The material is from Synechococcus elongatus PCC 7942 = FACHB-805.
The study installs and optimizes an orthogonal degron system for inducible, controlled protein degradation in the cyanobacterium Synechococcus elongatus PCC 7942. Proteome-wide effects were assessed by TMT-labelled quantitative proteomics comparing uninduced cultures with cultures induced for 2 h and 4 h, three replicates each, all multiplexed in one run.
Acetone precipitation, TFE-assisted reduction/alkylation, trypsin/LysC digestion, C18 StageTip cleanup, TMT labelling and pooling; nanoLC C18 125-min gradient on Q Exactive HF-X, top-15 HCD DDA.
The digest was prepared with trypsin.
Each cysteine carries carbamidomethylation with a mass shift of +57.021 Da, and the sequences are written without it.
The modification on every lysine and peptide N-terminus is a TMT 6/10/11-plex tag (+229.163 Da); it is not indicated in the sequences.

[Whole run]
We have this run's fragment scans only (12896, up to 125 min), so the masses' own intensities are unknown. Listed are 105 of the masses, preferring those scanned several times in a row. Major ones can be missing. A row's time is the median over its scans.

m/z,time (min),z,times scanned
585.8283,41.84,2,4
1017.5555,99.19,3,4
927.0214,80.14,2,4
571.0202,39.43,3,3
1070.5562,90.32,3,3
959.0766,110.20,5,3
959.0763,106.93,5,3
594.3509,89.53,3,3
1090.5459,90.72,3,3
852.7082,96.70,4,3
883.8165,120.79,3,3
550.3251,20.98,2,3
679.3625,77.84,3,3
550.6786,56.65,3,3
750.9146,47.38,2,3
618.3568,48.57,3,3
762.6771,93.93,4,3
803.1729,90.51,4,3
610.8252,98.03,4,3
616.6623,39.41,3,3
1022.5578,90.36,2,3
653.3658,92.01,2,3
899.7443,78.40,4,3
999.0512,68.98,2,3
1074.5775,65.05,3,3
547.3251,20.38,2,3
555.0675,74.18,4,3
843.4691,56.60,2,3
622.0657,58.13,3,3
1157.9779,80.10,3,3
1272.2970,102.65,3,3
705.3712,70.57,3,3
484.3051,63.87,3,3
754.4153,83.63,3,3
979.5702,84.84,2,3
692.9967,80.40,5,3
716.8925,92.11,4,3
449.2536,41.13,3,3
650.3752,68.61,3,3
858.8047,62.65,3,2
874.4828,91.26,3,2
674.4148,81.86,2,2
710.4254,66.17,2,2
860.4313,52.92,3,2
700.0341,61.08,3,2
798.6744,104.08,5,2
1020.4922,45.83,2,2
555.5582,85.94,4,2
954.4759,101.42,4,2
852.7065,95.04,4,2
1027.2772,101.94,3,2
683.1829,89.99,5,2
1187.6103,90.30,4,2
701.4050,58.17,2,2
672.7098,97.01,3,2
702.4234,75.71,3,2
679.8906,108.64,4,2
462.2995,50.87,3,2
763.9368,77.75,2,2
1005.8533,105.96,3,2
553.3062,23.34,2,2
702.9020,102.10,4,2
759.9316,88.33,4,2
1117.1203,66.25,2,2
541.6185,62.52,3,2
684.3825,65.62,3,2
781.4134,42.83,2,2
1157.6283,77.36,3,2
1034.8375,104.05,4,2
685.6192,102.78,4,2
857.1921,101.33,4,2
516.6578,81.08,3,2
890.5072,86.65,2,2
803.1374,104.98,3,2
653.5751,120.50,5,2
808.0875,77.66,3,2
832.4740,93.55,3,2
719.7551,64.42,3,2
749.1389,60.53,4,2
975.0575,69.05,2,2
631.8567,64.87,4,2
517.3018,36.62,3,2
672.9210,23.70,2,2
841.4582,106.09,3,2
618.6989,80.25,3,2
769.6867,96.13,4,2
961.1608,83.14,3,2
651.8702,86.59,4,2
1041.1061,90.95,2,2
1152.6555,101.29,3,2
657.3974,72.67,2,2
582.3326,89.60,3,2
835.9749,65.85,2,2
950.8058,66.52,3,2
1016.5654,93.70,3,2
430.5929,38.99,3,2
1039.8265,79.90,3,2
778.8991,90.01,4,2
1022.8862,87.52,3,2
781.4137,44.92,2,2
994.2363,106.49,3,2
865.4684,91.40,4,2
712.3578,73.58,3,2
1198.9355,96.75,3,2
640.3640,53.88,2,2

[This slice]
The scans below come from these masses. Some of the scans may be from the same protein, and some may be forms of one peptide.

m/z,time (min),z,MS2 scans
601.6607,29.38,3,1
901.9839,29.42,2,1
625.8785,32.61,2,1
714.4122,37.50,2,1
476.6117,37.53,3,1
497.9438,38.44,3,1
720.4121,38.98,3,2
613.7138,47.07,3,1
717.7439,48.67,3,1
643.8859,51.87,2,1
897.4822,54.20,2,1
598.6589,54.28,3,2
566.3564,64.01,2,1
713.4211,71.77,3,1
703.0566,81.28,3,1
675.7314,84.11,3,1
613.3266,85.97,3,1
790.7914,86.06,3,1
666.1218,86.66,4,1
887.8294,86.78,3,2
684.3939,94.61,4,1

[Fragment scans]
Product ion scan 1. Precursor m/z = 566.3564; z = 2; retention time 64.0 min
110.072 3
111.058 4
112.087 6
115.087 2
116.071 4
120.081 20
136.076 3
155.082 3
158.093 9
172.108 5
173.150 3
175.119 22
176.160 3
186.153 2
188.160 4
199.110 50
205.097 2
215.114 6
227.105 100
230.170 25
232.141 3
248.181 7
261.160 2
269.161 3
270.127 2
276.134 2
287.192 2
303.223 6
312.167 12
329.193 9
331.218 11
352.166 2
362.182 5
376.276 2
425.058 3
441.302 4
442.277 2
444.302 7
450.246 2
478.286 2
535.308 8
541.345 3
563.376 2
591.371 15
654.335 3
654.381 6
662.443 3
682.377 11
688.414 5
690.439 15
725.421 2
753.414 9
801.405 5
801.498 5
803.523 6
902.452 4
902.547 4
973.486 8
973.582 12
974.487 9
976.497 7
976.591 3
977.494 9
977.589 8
Identified fragments: y1+ +R = 175.119 | y2+ +G = 232.141 | y3+ +P = 329.193 | y4+ +I = 442.277 | y5+ +V = 541.345 | y6+ +F = 688.414 | y7+ +L = 801.498 | b1+ +T = 331.218 | b2+ +L = 444.302 | b3+ +F = 591.371 | b4+ +V = 690.439 | b5+ +I = 803.523 | y1-NH3+ = 158.093 | y2-NH3+ = 215.114 | y3-NH3+ = 312.167 | a1+ = 303.223 | a3+ = 563.376 | a4+ = 662.443 | imm. R-NH3 = 112.087 | imm. F = 120.081 | cleaved tag = 230.170
Ranked matches:
- TLFVIPGR - 99%
Source protein: thioredoxin-dependent peroxiredoxin (Synpcc7942_1942, Q31LU7)
Further peaks fit a co-eluting peptide: TFGFAFGR (2+), giving y4+ = 450.246 | b2+ = 478.286 | b3+ = 535.308 | y6+ = 654.335 | b4+ = 682.377 | b5+ = 753.414 | y7+ = 801.405

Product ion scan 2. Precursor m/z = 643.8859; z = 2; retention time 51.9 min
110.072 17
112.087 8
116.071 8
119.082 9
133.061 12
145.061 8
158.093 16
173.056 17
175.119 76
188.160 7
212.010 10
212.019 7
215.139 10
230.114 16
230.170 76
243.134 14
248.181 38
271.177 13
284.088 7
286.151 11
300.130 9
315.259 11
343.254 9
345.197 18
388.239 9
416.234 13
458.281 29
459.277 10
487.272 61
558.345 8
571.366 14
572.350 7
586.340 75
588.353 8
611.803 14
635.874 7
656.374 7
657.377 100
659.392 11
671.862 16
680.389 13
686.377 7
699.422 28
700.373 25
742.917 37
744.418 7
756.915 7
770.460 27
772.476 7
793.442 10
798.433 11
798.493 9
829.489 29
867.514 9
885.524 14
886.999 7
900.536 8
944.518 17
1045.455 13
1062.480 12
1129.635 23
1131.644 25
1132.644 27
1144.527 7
Identified fragments: y1+ +R = 175.119 | y7+ = 829.489 | y8+ +D = 944.518 | b1+ +I = 343.254 | b2+ +D = 458.281 | b3+ +L = 571.366 | b4+ +Q = 699.422 | b5+ +V = 798.493 | b6+ +S = 885.524 | y1-NH3+ = 158.093 | y2-NH3+ = 286.151 | b6-H2O+ = 867.514 | a1+ = 315.259 | imm. R-NH3 = 112.087 | cleaved tag = 230.170
Ranked matches:
- IDLQVSVQR - 99%
Source protein: Mg chelatase-related protein (Synpcc7942_1391, Q31NE8)

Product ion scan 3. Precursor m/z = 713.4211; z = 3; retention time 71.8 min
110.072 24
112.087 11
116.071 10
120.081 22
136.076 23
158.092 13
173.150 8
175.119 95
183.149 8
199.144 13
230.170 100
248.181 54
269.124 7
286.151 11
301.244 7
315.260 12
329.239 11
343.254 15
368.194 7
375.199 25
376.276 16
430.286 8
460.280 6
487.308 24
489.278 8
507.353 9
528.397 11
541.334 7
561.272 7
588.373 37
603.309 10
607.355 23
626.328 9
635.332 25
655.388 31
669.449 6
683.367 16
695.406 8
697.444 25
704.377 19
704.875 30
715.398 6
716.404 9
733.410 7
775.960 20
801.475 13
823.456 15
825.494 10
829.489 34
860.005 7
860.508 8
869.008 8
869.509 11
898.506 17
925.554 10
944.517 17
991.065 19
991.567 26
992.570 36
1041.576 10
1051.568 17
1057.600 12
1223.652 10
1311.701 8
Compared with scan 2, the neutral mass is about 851.48 Da heavier. Shared peaks include scan 2's b1+, y1+, y7+ and y8+.
Identified fragments: y1+ +R = 175.119 | y4+ +SVQ = 489.278 | y6+ +QV = 716.404 | y7+ +L = 829.489 | y8+ +D = 944.517 | y9+ +I = 1057.600 | y10++ +R = 607.355 | y16++ = 898.506 | b1+ +L = 343.254 | b2+ +S = 430.286 | b3+ +G = 487.308 | b5+ +PL = 697.444 | b7+ +LD = 925.554 | b8++ +R = 541.334 | b10++ +ID = 655.388 | b12++ +LQ = 775.960 | b13++ +V = 825.494 | b14++ +S = 869.008 | y1-NH3+ = 158.092 | y2-NH3+ = 286.151 | y11-NH3+ = 1311.701 | b14-H2O++ = 860.005 | a1+ = 315.260 | a5+ = 669.449 | imm. R-NH3 = 112.087 | cleaved tag = 230.170 | b14-H2O++ isotope = 860.508 | b14++ isotope = 869.509
Ranked matches:
- LSGPLLDRIDLQVSVQR - 99%
Source protein: Mg chelatase-related protein (Synpcc7942_1391, Q31NE8)

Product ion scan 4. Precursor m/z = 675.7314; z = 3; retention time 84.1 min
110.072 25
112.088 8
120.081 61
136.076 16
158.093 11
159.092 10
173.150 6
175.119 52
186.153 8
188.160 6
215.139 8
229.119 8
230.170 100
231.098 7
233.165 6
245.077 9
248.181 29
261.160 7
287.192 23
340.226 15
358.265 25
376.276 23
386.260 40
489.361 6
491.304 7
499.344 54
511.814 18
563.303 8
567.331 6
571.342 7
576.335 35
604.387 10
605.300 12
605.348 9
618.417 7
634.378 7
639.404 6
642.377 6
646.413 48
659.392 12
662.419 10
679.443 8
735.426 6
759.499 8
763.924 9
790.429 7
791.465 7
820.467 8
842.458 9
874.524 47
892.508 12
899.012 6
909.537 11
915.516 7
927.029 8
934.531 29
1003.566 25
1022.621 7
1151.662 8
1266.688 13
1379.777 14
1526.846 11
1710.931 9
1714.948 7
Identified fragments: y1+ +R = 175.119 | y3+ +FK = 679.443 | y3++ = 340.226 | y5+ +TE = 909.537 | y6+ +L = 1022.621 | y6++ = 511.814 | y7+ +E = 1151.662 | y7++ = 576.335 | y8+ +D = 1266.688 | y9+ +L = 1379.777 | y10+ +F = 1526.846 | y10++ = 763.924 | y11++ +L = 820.467 | b1+ +G = 287.192 | b2+ +V = 386.260 | b3+ +L = 499.344 | b4+ +F = 646.413 | b5+ +L = 759.499 | b6+ +D = 874.524 | b7+ +E = 1003.566 | y1-NH3+ = 158.093 | y3-NH3+ = 662.419 | y4-NH3+ = 791.465 | y5-NH3+ = 892.508 | y7-H2O++ = 567.331 | a2+ = 358.265 | a4+ = 618.417 | LT internal = 215.139 | LD internal = 229.119 | TE internal = 231.098 | LF-CO internal = 233.165 | DE internal = 245.077 | LF internal = 261.160 | EFK internal = 634.378 | TEFK internal = 735.426 | imm. R-NH3 = 112.088 | imm. F = 120.081 | cleaved tag = 230.170
Ranked matches:
- GVLFLDELTEFKR - 99%
Source protein: Mg chelatase-related protein (Synpcc7942_1391, Q31NE8)

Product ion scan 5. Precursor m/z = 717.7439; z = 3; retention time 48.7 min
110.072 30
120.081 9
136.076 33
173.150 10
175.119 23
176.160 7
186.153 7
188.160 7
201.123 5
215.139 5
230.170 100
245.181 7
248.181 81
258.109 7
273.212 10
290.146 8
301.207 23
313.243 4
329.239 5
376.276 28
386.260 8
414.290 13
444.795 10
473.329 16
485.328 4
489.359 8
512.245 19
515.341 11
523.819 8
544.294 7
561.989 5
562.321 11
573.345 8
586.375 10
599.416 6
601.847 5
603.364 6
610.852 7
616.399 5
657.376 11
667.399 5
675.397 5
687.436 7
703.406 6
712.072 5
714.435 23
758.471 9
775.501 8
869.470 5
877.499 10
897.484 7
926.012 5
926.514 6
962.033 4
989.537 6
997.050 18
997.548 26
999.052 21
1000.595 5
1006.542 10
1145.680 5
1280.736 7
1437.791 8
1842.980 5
Identified fragments: y1+ +K = 376.276 | y5+ = 775.501 | y6++ +L = 444.795 | y8+ +QE = 1145.680 | y8++ = 573.345 | y10+ +YE = 1437.791 | y13++ +TAQ = 869.470 | y14++ +L = 926.012 | b1+ +A = 301.207 | b2+ +L = 414.290 | b3+ +T = 515.341 | b4+ +A = 586.375 | b5+ +Q = 714.435 | b6+ +Y = 877.499 | b7+ +E = 1006.542 | y3-NH3+ = 616.399 | y4-NH3+ = 687.436 | y5-NH3+ = 758.471 | y7-NH3+ = 1000.595 | a1+ = 273.212 | precursor-NH3+++ = 712.072 | imm. Y = 136.076 | cleaved tag = 230.170 | y14++ isotope = 926.514
Ranked matches:
- ALTAQYEQELAATRK - 99%
Source protein: ATP synthase subunit b' (atpF2, Q31RF4)

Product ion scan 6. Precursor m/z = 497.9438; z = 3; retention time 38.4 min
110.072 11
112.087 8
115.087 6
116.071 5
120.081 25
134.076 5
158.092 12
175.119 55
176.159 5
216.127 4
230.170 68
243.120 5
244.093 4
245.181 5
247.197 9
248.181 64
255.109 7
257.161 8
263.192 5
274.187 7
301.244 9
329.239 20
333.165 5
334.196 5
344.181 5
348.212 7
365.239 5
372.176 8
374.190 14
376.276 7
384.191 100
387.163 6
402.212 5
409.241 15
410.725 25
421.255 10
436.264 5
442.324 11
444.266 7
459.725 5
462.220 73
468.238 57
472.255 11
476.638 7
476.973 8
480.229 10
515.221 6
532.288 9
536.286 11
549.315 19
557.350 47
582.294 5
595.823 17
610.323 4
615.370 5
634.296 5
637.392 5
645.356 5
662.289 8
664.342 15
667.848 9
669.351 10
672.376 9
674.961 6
Identified fragments: y1+ +R = 175.119 | y2+ +V = 274.187 | y3+ +F = 421.255 | y4+ +Q = 549.315 | y5+ +D = 664.342 | y6++ +R = 410.725 | y7++ +D = 468.238 | y9++ +LD = 582.294 | b1+ +V = 329.239 | b2+ +L = 442.324 | b3+ +D = 557.350 | b4+ +D = 672.376 | b6++ +RD = 472.255 | b7++ +Q = 536.286 | y1-NH3+ = 158.092 | y2-NH3+ = 257.161 | y4-NH3+ = 532.288 | y6-NH3++ = 402.212 | y7-NH3++ = 459.725 | a1+ = 301.244 | DDR internal = 387.163 | DRDQ internal = 515.221 | imm. R-NH3 = 112.087 | imm. F = 120.081 | cleaved tag = 230.170
Ranked matches:
- VLDDRDQFVR - 99%
Source protein: ATP synthase subunit b' (atpF2, Q31RF4)

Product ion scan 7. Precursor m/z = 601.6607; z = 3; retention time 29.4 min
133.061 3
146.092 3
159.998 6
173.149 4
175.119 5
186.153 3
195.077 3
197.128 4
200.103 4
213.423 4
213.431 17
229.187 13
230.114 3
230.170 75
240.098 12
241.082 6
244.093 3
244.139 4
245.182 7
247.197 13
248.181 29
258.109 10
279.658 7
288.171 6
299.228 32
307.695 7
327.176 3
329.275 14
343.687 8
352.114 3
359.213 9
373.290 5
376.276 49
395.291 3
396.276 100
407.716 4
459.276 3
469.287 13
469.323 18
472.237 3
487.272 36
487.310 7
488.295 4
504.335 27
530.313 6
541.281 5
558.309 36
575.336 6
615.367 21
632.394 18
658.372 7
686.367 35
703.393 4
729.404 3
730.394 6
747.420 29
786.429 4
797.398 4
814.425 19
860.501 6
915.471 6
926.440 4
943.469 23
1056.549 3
Identified fragments: y1+ +K = 376.276 | y2+ +Q = 504.335 | y3+ +Q = 632.394 | y4+ +D = 747.420 | y5+ +I = 860.501 | b1+ +E = 359.213 | b2+ +Q = 487.272 | b3+ +A = 558.309 | b4+ +Q = 686.367 | b5+ +Q = 814.425 | b6+ +E = 943.469 | b7+ +I = 1056.549 | y2-NH3+ = 487.310 | y3-NH3+ = 615.367 | y4-H2O+ = 729.404 | y4-NH3+ = 730.394 | b3-NH3+ = 541.281 | b5-NH3+ = 797.398 | b6-NH3+ = 926.440 | a2+ = 459.276 | a3+ = 530.313 | a4+ = 658.372 | a5+ = 786.429 | a6+ = 915.471 | QA internal = 200.103 | QE-CO internal = 230.114 | QE-H2O internal = 240.098 | DQ internal = 244.093 | QE internal = 258.109 | cleaved tag = 230.170
Ranked matches:
- EQAQQEIDQQK - 99%
Source protein: ATP synthase subunit b' (atpF2, Q31RF4)

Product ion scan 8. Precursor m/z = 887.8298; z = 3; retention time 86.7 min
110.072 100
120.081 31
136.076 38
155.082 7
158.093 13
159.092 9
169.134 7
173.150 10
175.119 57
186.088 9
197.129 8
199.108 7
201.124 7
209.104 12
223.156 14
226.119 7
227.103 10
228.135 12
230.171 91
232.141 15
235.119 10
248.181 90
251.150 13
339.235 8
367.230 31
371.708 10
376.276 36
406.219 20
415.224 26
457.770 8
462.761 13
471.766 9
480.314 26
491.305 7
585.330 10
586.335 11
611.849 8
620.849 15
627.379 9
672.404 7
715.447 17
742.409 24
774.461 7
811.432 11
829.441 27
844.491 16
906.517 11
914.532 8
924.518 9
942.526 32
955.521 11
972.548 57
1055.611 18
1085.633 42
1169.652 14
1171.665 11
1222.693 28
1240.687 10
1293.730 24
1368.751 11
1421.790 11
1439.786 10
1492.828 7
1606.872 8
Identified fragments: y1+ +R = 175.119 | y6+ = 715.447 | y7+ +E = 844.491 | y8+ +Q = 972.548 | y9+ +I = 1085.633 | y10+ +H = 1222.693 | y10++ = 611.849 | y11+ +A = 1293.730 | y12+ +Q = 1421.790 | y13+ +A = 1492.828 | y14+ +N = 1606.872 | b1+ +H = 367.230 | b2+ +I = 480.314 | b3+ +F = 627.379 | b4+ +D = 742.409 | b4++ = 371.708 | b5+ +S = 829.441 | b5++ = 415.224 | b6+ +L = 942.526 | b6++ = 471.766 | b7+ +L = 1055.611 | b8+ +N = 1169.652 | b8++ = 585.330 | b9+ +A = 1240.687 | b9++ = 620.849 | b10+ +Q = 1368.751 | b11+ +A = 1439.786 | y1-NH3+ = 158.093 | y8-NH3+ = 955.521 | b5-H2O+ = 811.432 | b5-H2O++ = 406.219 | b6-H2O+ = 924.518 | b6-H2O++ = 462.761 | a1+ = 339.235 | a6+ = 914.532 | NA internal = 186.088 | SL internal = 201.124 | AH internal = 209.104 | HI-CO internal = 223.156 | LN internal = 228.135 | HI internal = 251.150 | imm. H = 110.072 | imm. F = 120.081 | cleaved tag = 230.171
Ranked matches:
- HIFDSLLNAQAHIQESLNILR - 99%
Source protein: thioredoxin-dependent peroxiredoxin (Synpcc7942_1942, Q31LU7)

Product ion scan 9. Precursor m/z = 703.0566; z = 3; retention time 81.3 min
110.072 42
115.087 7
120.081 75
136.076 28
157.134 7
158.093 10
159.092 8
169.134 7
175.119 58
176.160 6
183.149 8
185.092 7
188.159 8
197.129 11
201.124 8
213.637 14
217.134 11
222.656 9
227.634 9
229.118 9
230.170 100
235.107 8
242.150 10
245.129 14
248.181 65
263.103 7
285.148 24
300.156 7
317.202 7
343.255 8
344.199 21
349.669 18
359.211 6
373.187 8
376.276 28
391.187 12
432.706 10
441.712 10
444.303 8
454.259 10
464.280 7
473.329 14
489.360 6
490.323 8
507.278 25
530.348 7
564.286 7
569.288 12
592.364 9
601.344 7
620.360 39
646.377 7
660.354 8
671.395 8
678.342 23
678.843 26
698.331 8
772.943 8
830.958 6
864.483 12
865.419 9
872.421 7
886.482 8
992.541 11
Identified fragments: y1+ +R = 175.119 | y3+ +RL = 444.303 | y3++ = 222.656 | y6++ +AGD = 344.199 | b2+ +YN = 507.278 | b3+ +L = 620.360 | b5+ +PF = 864.483 | b6+ +Q = 992.541 | y1-NH3+ = 158.093 | y8-NH3+ = 872.421 | a3+ = 592.364 | PFQ internal = 373.187 | imm. F = 120.081 | imm. Y = 136.076 | cleaved tag = 230.170
Ranked matches:
- YNLPFQLLSDAGDRLR - 90%
Source protein: thioredoxin-dependent peroxiredoxin (Synpcc7942_1942, Q31LU7)

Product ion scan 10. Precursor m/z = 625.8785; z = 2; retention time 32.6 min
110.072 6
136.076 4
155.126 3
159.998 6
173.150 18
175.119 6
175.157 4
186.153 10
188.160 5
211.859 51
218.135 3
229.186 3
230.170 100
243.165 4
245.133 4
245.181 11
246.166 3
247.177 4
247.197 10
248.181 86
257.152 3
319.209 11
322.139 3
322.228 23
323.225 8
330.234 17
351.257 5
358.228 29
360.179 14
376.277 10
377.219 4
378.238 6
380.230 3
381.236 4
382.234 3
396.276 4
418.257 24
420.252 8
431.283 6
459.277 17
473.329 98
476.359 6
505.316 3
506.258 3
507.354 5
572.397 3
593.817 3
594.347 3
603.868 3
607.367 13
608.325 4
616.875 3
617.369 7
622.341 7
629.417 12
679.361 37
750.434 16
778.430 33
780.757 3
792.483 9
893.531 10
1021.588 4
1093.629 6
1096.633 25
Identified fragments: y1+ +K = 376.277 | y2+ +P = 473.329 | y3+ +V = 572.397 | y4+ +G = 629.417 | y5+ +Y = 792.483 | y6+ +T = 893.531 | b1+ +Q = 358.228 | b2+ +T = 459.277 | b3+ +Y = 622.341 | b4+ +G = 679.361 | b5+ +V = 778.430 | a1+ = 330.234 | a2+ = 431.283 | a3+ = 594.347 | a5+ = 750.434 | precursor-H2O++ = 616.875 | precursor-NH3++ = 617.369 | TYG internal = 322.139 | imm. Y = 136.076 | cleaved tag = 230.170
Ranked matches:
- QTYGVPK - 99%
Source protein: thioredoxin-dependent peroxiredoxin (Synpcc7942_1942, Q31LU7)

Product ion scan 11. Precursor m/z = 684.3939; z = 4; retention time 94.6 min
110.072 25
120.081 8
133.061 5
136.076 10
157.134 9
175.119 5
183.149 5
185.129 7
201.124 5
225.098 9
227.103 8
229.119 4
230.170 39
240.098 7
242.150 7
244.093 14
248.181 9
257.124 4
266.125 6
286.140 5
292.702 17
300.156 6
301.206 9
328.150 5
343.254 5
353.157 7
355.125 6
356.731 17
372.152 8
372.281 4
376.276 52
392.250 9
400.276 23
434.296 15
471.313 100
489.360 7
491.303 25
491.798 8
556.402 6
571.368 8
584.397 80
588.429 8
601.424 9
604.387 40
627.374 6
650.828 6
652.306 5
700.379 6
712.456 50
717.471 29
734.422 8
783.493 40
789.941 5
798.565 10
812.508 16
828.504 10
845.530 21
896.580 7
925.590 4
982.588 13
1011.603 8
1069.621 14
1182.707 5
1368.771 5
Identified fragments: y1+ +K = 376.276 | y2+ +D = 491.303 | y3+ +L = 604.387 | y4+ +I = 717.471 | y5+ +Q = 845.530 | y6+ +H = 982.588 | y6++ = 491.798 | y7+ +S = 1069.621 | y8+ +L = 1182.707 | y9++ +A = 627.374 | y10+ +D = 1368.771 | y11++ +V = 734.422 | b1+ +A = 301.206 | b2+ +V = 400.276 | b3+ +A = 471.313 | b4+ +L = 584.397 | b5+ +Q = 712.456 | b6+ +A = 783.493 | b7+ +L = 896.580 | b8+ +D = 1011.603 | y5-NH3+ = 828.504 | y12-NH3++ = 789.941 | a2+ = 372.281 | a4+ = 556.402 | AL-CO internal = 157.134 | AL internal = 185.129 | LS internal = 201.124 | SH internal = 225.098 | LD internal = 229.119 | LQ internal = 242.150 | DQ internal = 244.093 | QQ internal = 257.124 | HQ internal = 266.125 | VDA internal = 286.140 | ALD internal = 300.156 | SHQ internal = 353.157 | DQQ internal = 372.152 | imm. H = 110.072 | cleaved tag = 230.170
Ranked matches:
- AVALQALDQQVDALSHQILDK - 99%
Source protein: ATP synthase subunit b' (atpF2, Q31RF4)

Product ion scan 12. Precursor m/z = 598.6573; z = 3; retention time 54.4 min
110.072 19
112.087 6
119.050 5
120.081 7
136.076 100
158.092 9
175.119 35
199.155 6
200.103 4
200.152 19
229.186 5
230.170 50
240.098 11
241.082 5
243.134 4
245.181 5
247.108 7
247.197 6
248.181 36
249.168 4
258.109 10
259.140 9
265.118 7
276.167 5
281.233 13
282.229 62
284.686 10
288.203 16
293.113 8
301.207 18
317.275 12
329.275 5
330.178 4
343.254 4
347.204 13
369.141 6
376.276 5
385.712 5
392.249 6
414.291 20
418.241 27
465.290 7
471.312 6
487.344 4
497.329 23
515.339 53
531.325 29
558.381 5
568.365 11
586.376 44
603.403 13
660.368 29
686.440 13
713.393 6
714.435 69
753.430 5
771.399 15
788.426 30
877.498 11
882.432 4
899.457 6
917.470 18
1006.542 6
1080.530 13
Relative to scan 5, the neutral mass is about 357.26 Da lighter. The peaks in common include that scan's b1+, b2+, b3+, b4+, b5+, b6+ and b7+. Shifted by that mass: that scan's y5+ to 418.241 (y4+ here), y8+ to 788.426 (y7+ here), y10+ to 1080.530 (y9+ here).
Identified fragments: y1+ +R = 175.119 | y2+ +T = 276.167 | y3+ +A = 347.204 | y4+ +A = 418.241 | y5+ +L = 531.325 | y6+ +E = 660.368 | y7+ +Q = 788.426 | y8+ +E = 917.470 | y9+ +Y = 1080.530 | b1+ +A = 301.207 | b2+ +L = 414.291 | b3+ +T = 515.339 | b4+ +A = 586.376 | b5+ +Q = 714.435 | b6+ +Y = 877.498 | b7+ +E = 1006.542 | y1-NH3+ = 158.092 | y2-NH3+ = 259.140 | y3-NH3+ = 330.178 | y7-NH3+ = 771.399 | y7-H2O++ = 385.712 | y8-H2O+ = 899.457 | b3-H2O+ = 497.329 | b4-H2O+ = 568.365 | a3+ = 487.344 | a4+ = 558.381 | a5+ = 686.440 | AQ internal = 200.103 | EQ-H2O internal = 240.098 | EL internal = 243.134 | EQ internal = 258.109 | YE-CO internal = 265.118 | YE internal = 293.113 | imm. R-NH3 = 112.087 | imm. Y = 136.076 | cleaved tag = 230.170
Ranked matches:
- ALTAQYEQELAATR - 99%
Source protein: ATP synthase subunit b' (atpF2, Q31RF4)

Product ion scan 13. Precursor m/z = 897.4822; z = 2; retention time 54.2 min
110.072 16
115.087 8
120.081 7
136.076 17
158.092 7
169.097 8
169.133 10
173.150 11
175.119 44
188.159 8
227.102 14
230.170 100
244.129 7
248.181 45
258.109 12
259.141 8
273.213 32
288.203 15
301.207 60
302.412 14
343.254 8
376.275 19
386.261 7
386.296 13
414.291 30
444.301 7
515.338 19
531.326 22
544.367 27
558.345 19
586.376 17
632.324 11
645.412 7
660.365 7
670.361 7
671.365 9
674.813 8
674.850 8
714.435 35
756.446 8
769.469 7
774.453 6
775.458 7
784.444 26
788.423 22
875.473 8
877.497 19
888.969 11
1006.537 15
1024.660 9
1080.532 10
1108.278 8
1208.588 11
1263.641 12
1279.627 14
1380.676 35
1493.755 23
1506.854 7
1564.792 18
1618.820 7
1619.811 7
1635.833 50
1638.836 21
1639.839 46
Same neutral mass as scan 12, at another charge and at about the same time. Recurring here: scan 12's b5+, b6+, b7+, y1+, y5+, y6+, y7+ and y9+.
Identified fragments: y1+ +R = 175.119 | y5+ = 531.326 | y6+ +E = 660.365 | y7+ +Q = 788.423 | y9+ +YE = 1080.532 | y10+ +Q = 1208.588 | y11+ +A = 1279.627 | y12+ +T = 1380.676 | y13+ +L = 1493.755 | b1+ +A = 301.207 | b2+ +L = 414.291 | b3+ +T = 515.338 | b4+ +A = 586.376 | b5+ +Q = 714.435 | b6+ +Y = 877.497 | b7+ +E = 1006.537 | b9+ +QE = 1263.641 | y1-NH3+ = 158.092 | y2-NH3+ = 259.141 | a1+ = 273.213 | a2+ = 386.296 | precursor-NH3++ = 888.969 | AAT internal = 244.129 | EQ internal = 258.109 | imm. Y = 136.076 | cleaved tag = 230.170
Ranked matches:
- ALTAQYEQELAATR - 99%
Source protein: ATP synthase subunit b' (atpF2, Q31RF4)

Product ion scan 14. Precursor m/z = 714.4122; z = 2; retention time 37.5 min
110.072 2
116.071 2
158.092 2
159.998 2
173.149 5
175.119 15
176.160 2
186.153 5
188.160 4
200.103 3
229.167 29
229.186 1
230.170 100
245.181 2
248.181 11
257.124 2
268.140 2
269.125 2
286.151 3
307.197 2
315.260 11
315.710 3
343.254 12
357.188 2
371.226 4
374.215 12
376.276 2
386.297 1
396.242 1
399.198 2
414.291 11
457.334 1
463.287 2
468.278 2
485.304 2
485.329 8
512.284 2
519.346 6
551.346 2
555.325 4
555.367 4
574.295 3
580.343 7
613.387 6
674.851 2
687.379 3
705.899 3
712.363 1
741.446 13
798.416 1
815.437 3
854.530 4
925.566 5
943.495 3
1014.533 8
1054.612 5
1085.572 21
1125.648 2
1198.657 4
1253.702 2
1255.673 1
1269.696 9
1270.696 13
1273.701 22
Identified fragments: y1+ +R = 175.119 | y3+ +AQ = 374.215 | y5+ +AE = 574.295 | y6+ +L = 687.379 | y7+ +Q = 815.437 | y8+ +Q = 943.495 | y9+ +A = 1014.533 | y10+ +A = 1085.572 | b1+ +I = 343.254 | b2+ +A = 414.291 | b3+ +A = 485.329 | b4+ +Q = 613.387 | b5+ +Q = 741.446 | b6+ +L = 854.530 | b7+ +A = 925.566 | b8+ +E = 1054.612 | b9+ +A = 1125.648 | b10+ +Q = 1253.702 | y1-NH3+ = 158.092 | y2-NH3+ = 286.151 | y3-NH3+ = 357.188 | y7-NH3+ = 798.416 | a1+ = 315.260 | a2+ = 386.297 | a3+ = 457.334 | precursor-NH3++ = 705.899 | AAQQ internal = 399.198 | cleaved tag = 230.170
Ranked matches:
- IAAQQLAEAQR - 99%
Source protein: ATP synthase subunit b' (atpF2, Q31RF4)

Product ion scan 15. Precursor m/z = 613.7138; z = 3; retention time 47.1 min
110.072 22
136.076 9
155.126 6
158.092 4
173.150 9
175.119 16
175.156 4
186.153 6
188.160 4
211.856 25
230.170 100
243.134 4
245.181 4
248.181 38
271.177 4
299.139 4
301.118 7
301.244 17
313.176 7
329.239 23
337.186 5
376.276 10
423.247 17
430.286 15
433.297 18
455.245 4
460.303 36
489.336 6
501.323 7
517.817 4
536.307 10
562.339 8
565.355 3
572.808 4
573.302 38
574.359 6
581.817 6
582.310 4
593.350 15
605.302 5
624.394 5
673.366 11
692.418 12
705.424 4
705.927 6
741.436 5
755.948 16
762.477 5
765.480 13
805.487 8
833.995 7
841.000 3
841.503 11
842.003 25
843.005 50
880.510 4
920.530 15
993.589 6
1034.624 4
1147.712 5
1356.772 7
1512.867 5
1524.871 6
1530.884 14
Identified fragments: y1+ +K = 376.276 | y2+ +G = 433.297 | y3+ +E = 562.339 | y4++ +K = 460.303 | y5+ +D = 1034.624 | y5++ = 517.817 | y6+ +I = 1147.712 | y6++ = 574.359 | y8++ +YV = 705.424 | y9++ +T = 755.948 | b1+ +V = 329.239 | b2+ +T = 430.286 | b3+ +Y = 593.350 | b4+ +V = 692.418 | b6+ +ID = 920.530 | a1+ = 301.244 | a3+ = 565.355 | imm. Y = 136.076 | cleaved tag = 230.170 | y8++ isotope = 705.927
Ranked matches:
- VTYVIDKEGK - 99%
Source protein: thioredoxin-dependent peroxiredoxin (Synpcc7942_1942, Q31LU7)

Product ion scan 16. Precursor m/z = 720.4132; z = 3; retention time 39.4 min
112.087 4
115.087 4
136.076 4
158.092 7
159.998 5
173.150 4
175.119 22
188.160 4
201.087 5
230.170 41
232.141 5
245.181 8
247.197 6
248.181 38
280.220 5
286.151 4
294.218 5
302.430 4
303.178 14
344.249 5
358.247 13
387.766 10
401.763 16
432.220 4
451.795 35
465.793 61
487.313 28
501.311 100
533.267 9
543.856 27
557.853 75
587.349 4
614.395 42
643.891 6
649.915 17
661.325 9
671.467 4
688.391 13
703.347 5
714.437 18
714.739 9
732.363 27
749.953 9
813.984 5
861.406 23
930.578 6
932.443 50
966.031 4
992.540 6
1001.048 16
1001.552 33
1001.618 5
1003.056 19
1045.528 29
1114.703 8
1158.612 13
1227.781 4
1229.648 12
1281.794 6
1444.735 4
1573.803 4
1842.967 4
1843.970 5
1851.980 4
Identified fragments: y1+ +R = 175.119 | y2+ +G = 232.141 | y3+ +A = 303.178 | y4+ +E = 432.220 | y5+ +T = 533.267 | y6+ +Q = 661.325 | y7+ +A = 732.363 | y8+ +E = 861.406 | y9+ +A = 932.443 | y10+ +I = 1045.528 | y11+ +L = 1158.612 | y12+ +A = 1229.648 | y14+ +SQ = 1444.735 | b1++ +K = 294.218 | b2++ +Q = 358.247 | b3++ +S = 401.763 | b4+ +Q = 930.578 | b4++ = 465.793 | b5+ +A = 1001.618 | b5++ = 501.311 | b6+ +L = 1114.703 | b6++ = 557.853 | b7+ +I = 1227.781 | b7++ = 614.395 | b8++ +A = 649.915 | b9++ +E = 714.437 | b10++ +A = 749.953 | b11++ +Q = 813.984 | y1-NH3+ = 158.092 | y3-NH3+ = 286.151 | b8-NH3+ = 1281.794 | precursor-NH3+++ = 714.739 | AE internal = 201.087 | imm. R-NH3 = 112.087 | cleaved tag = 230.170
Ranked matches:
- KQSQALIAEAQTEAGR - 99%
Source protein: ATP synthase subunit b' (atpF2, Q31RF4)

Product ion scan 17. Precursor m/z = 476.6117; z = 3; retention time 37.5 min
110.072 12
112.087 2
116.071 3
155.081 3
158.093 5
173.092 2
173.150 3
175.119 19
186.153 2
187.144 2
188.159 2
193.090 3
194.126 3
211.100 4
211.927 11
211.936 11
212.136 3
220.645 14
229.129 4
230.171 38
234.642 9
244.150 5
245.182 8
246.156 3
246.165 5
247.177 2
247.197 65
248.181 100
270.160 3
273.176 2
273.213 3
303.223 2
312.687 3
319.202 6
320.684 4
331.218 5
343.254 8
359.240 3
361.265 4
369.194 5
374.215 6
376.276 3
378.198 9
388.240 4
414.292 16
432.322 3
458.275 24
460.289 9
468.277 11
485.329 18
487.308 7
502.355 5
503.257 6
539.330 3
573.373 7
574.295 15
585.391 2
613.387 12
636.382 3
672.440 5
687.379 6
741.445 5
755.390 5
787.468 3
Same neutral mass as scan 14, in a different charge state and at about the same time. Shared peaks include that scan's b2+, b3+, b4+, b5+, y1+, y3+, y5+ and y6+.
Identified fragments: y1+ +R = 175.119 | y3+ +AQ = 374.215 | y4+ +E = 503.257 | y5+ +A = 574.295 | y6+ +L = 687.379 | b1+ +I = 343.254 | b2+ +A = 414.292 | b3+ +A = 485.329 | b4+ +Q = 613.387 | b5+ +Q = 741.445 | y1-NH3+ = 158.093 | a4+ = 585.391 | imm. R-NH3 = 112.087 | cleaved tag = 230.171
Ranked matches:
- IAAQQLAEAQR - 98%
Source protein: ATP synthase subunit b' (atpF2, Q31RF4)

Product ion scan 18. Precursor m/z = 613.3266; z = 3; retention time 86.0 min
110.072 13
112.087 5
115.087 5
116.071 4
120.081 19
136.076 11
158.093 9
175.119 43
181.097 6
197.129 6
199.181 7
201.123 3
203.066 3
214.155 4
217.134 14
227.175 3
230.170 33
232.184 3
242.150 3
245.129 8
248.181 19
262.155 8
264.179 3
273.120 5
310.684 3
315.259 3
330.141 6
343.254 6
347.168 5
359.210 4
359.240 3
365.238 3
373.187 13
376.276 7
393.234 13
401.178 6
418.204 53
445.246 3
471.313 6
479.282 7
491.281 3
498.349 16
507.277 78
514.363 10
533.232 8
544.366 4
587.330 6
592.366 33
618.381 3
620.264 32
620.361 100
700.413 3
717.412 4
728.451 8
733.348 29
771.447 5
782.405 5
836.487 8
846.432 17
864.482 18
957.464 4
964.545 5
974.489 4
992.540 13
Relative to scan 9, the neutral mass is about 269.19 Da lighter. Recurring here: that scan's b2+, b3+, b5+, b6+ and y1+.
Identified fragments: y1+ +R = 175.119 | y3+ +GD = 347.168 | y4+ +A = 418.204 | y5+ +D = 533.232 | y6+ +S = 620.264 | y7+ +L = 733.348 | y8+ +L = 846.432 | y9+ +Q = 974.489 | b1+ +Y = 393.234 | b2+ +N = 507.277 | b3+ +L = 620.361 | b4+ +P = 717.412 | b5+ +F = 864.482 | b6+ +Q = 992.540 | y1-NH3+ = 158.093 | y2-NH3+ = 273.120 | y3-NH3+ = 330.141 | y4-NH3+ = 401.178 | y9-NH3+ = 957.464 | a1+ = 365.238 | a2+ = 479.282 | a3+ = 592.366 | a5+ = 836.487 | a6+ = 964.545 | LL-CO internal = 199.181 | LS internal = 201.123 | SD internal = 203.066 | QL-CO internal = 214.155 | PF-CO internal = 217.134 | LL internal = 227.175 | QL internal = 242.150 | PF internal = 245.129 | PFQ internal = 373.187 | imm. R-NH3 = 112.087 | imm. F = 120.081 | imm. Y = 136.076 | cleaved tag = 230.170
Ranked matches:
- YNLPFQLLSDAGDR - 99%
Source protein: thioredoxin-dependent peroxiredoxin (Synpcc7942_1942, Q31LU7)

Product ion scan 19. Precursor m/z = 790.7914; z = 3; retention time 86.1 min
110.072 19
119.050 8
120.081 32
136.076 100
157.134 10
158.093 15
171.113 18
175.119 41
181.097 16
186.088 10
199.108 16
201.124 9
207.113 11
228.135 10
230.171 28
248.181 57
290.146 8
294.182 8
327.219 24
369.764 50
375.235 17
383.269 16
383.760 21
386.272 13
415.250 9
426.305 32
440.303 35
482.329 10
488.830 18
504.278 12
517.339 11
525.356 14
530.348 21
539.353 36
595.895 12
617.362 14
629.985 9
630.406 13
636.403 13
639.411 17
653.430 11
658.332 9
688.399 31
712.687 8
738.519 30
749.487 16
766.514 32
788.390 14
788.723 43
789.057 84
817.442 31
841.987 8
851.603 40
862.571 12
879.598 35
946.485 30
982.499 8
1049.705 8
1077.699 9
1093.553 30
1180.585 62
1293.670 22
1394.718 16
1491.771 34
Identified fragments: y1+ +R = 175.119 | y3+ +VT = 375.235 | y4+ +E = 504.278 | y5+ +L = 617.362 | y6+ +A = 688.399 | y7+ +E = 817.442 | y8+ +E = 946.485 | y9+ +F = 1093.553 | y10+ +S = 1180.585 | y11+ +L = 1293.670 | y12+ +T = 1394.718 | y13+ +P = 1491.771 | b1+ +R = 386.272 | b4+ +LPG = 653.430 | b4++ = 327.219 | b5+ +I = 766.514 | b5++ = 383.760 | b6+ +L = 879.598 | b6++ = 440.303 | b7++ +P = 488.830 | b8+ +T = 1077.699 | b8++ = 539.353 | b9++ +L = 595.895 | b10++ +S = 639.411 | b13++ +FEE = 841.987 | y1-NH3+ = 158.093 | b2-NH3+ = 482.329 | b4-NH3+ = 636.403 | b5-NH3+ = 749.487 | b6-NH3+ = 862.571 | b8-H2O++ = 530.348 | b10-H2O++ = 630.406 | a5+ = 738.519 | a6+ = 851.603 | a8+ = 1049.705 | GI internal = 171.113 | PT-H2O internal = 181.097 | PT internal = 199.108 | LS internal = 201.124 | imm. F = 120.081 | cleaved tag = 230.171
Ranked matches:
- RLPGILPTLSFEEALEVTR - 99%
Source protein: Mg chelatase-related protein (Synpcc7942_1391, Q31NE8)

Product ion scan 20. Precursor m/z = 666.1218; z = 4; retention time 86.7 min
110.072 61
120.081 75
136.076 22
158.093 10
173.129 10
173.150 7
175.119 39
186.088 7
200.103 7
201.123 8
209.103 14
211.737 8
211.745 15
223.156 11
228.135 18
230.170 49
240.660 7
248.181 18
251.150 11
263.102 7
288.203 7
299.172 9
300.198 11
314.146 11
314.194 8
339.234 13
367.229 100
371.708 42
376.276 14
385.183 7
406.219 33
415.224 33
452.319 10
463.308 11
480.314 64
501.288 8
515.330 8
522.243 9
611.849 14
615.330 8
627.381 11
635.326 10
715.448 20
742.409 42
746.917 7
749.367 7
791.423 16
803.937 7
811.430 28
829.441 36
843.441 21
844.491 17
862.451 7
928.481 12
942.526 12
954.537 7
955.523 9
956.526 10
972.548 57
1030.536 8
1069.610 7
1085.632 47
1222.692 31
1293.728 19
Same neutral mass as scan 8, at another charge and at about the same time. Recurring here: that scan's y1+, y6+, y7+, y8+, y9+, y10+, y10++ and y11+.
Identified fragments: y1+ +R = 175.119 | y2+ +L = 288.203 | y4+ +NI = 515.330 | y6+ +SL = 715.448 | y7+ +E = 844.491 | y8+ +Q = 972.548 | y9+ +I = 1085.632 | y10+ +H = 1222.692 | y10++ = 611.849 | y11+ +A = 1293.728 | y13++ +AQ = 746.917 | y14++ +N = 803.937 | b1+ +H = 367.229 | b2+ +I = 480.314 | b2++ = 240.660 | b3+ +F = 627.381 | b3++ = 314.194 | b4+ +D = 742.409 | b4++ = 371.708 | b5+ +S = 829.441 | b5++ = 415.224 | b6+ +L = 942.526 | y1-NH3+ = 158.093 | y8-H2O+ = 954.537 | y8-NH3+ = 955.523 | b5-H2O+ = 811.430 | b5-H2O++ = 406.219 | a1+ = 339.234 | a2+ = 452.319 | SL-CO internal = 173.129 | NA internal = 186.088 | AQ internal = 200.103 | SL internal = 201.123 | AH internal = 209.103 | HI-CO internal = 223.156 | LN internal = 228.135 | HI internal = 251.150 | FD internal = 263.102 | LNA internal = 299.172 | NAQ internal = 314.146 | NAQA internal = 385.183 | imm. H = 110.072 | imm. F = 120.081 | cleaved tag = 230.170 | y8-NH3+ isotope = 956.526
Ranked matches:
- HIFDSLLNAQAHIQESLNILR - 99%
Source protein: thioredoxin-dependent peroxiredoxin (Synpcc7942_1942, Q31LU7)

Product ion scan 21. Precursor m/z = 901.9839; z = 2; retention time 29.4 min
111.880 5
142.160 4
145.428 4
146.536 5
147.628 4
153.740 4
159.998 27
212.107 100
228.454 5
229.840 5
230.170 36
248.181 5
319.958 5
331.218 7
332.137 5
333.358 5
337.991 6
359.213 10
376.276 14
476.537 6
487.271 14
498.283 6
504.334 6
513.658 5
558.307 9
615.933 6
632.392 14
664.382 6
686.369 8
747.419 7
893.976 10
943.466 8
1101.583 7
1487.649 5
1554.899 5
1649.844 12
The same neutral mass as scan 7, at another charge and at about the same time. Shared peaks include that scan's b2+, b3+, b4+, b6+, y1+, y2+, y3+ and y4+.
Identified fragments: y1+ +K = 376.276 | y2+ +Q = 504.334 | y3+ +Q = 632.392 | y4+ +D = 747.419 | b1+ +E = 359.213 | b2+ +Q = 487.271 | b3+ +A = 558.307 | b4+ +Q = 686.369 | b6+ +QE = 943.466 | a1+ = 331.218 | cleaved tag = 230.170
Ranked matches:
- EQAQQEIDQQK - 99%
Source protein: ATP synthase subunit b' (atpF2, Q31RF4)

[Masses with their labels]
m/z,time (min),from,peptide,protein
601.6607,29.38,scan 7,EQAQQEIDQQK,atpF2
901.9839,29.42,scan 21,EQAQQEIDQQK,atpF2
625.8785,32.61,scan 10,QTYGVPK,thioredoxin-dependent peroxiredoxin (Q31LU7)
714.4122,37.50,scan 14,IAAQQLAEAQR,atpF2
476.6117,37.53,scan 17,IAAQQLAEAQR,atpF2
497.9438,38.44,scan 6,VLDDRDQFVR,atpF2
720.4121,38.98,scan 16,KQSQALIAEAQTEAGR,atpF2
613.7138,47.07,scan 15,VTYVIDKEGK,thioredoxin-dependent peroxiredoxin (Q31LU7)
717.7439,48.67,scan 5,ALTAQYEQELAATRK,atpF2
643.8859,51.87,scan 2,IDLQVSVQR,Mg chelatase-related protein (Q31NE8)
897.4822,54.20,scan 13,ALTAQYEQELAATR,atpF2
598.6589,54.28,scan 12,ALTAQYEQELAATR,atpF2
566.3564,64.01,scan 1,TLFVIPGR,thioredoxin-dependent peroxiredoxin (Q31LU7)
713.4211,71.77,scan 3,LSGPLLDRIDLQVSVQR,Mg chelatase-related protein (Q31NE8)
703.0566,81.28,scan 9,YNLPFQLLSDAGDRLR,thioredoxin-dependent peroxiredoxin (Q31LU7)
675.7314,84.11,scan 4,GVLFLDELTEFKR,Mg chelatase-related protein (Q31NE8)
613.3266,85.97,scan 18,YNLPFQLLSDAGDR,thioredoxin-dependent peroxiredoxin (Q31LU7)
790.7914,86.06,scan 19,RLPGILPTLSFEEALEVTR,Mg chelatase-related protein (Q31NE8)
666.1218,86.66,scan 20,HIFDSLLNAQAHIQESLNILR,thioredoxin-dependent peroxiredoxin (Q31LU7)
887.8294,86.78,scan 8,HIFDSLLNAQAHIQESLNILR,thioredoxin-dependent peroxiredoxin (Q31LU7)
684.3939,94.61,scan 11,AVALQALDQQVDALSHQILDK,atpF2

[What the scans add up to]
- Scans 1, 8, 9, 10, 15, 18 and 20: 6 peptides of thioredoxin-dependent peroxiredoxin (Synpcc7942_1942, Q31LU7). These scans cover residues 85-125 and 128-148 of its 150 residues.
- Scans 2, 3, 4 and 19: 4 peptides of Mg chelatase-related protein (Synpcc7942_1391, Q31NE8). These scans cover residues 236-254, 304-316 and 381-397 of its 512 residues.
- Scans 5, 6, 7, 11, 12, 13, 14, 16, 17 and 21: 7 peptides of ATP synthase subunit b' (atpF2, Q31RF4). These scans cover residues 51-60, 75-115 and 122-153 of its 158 residues.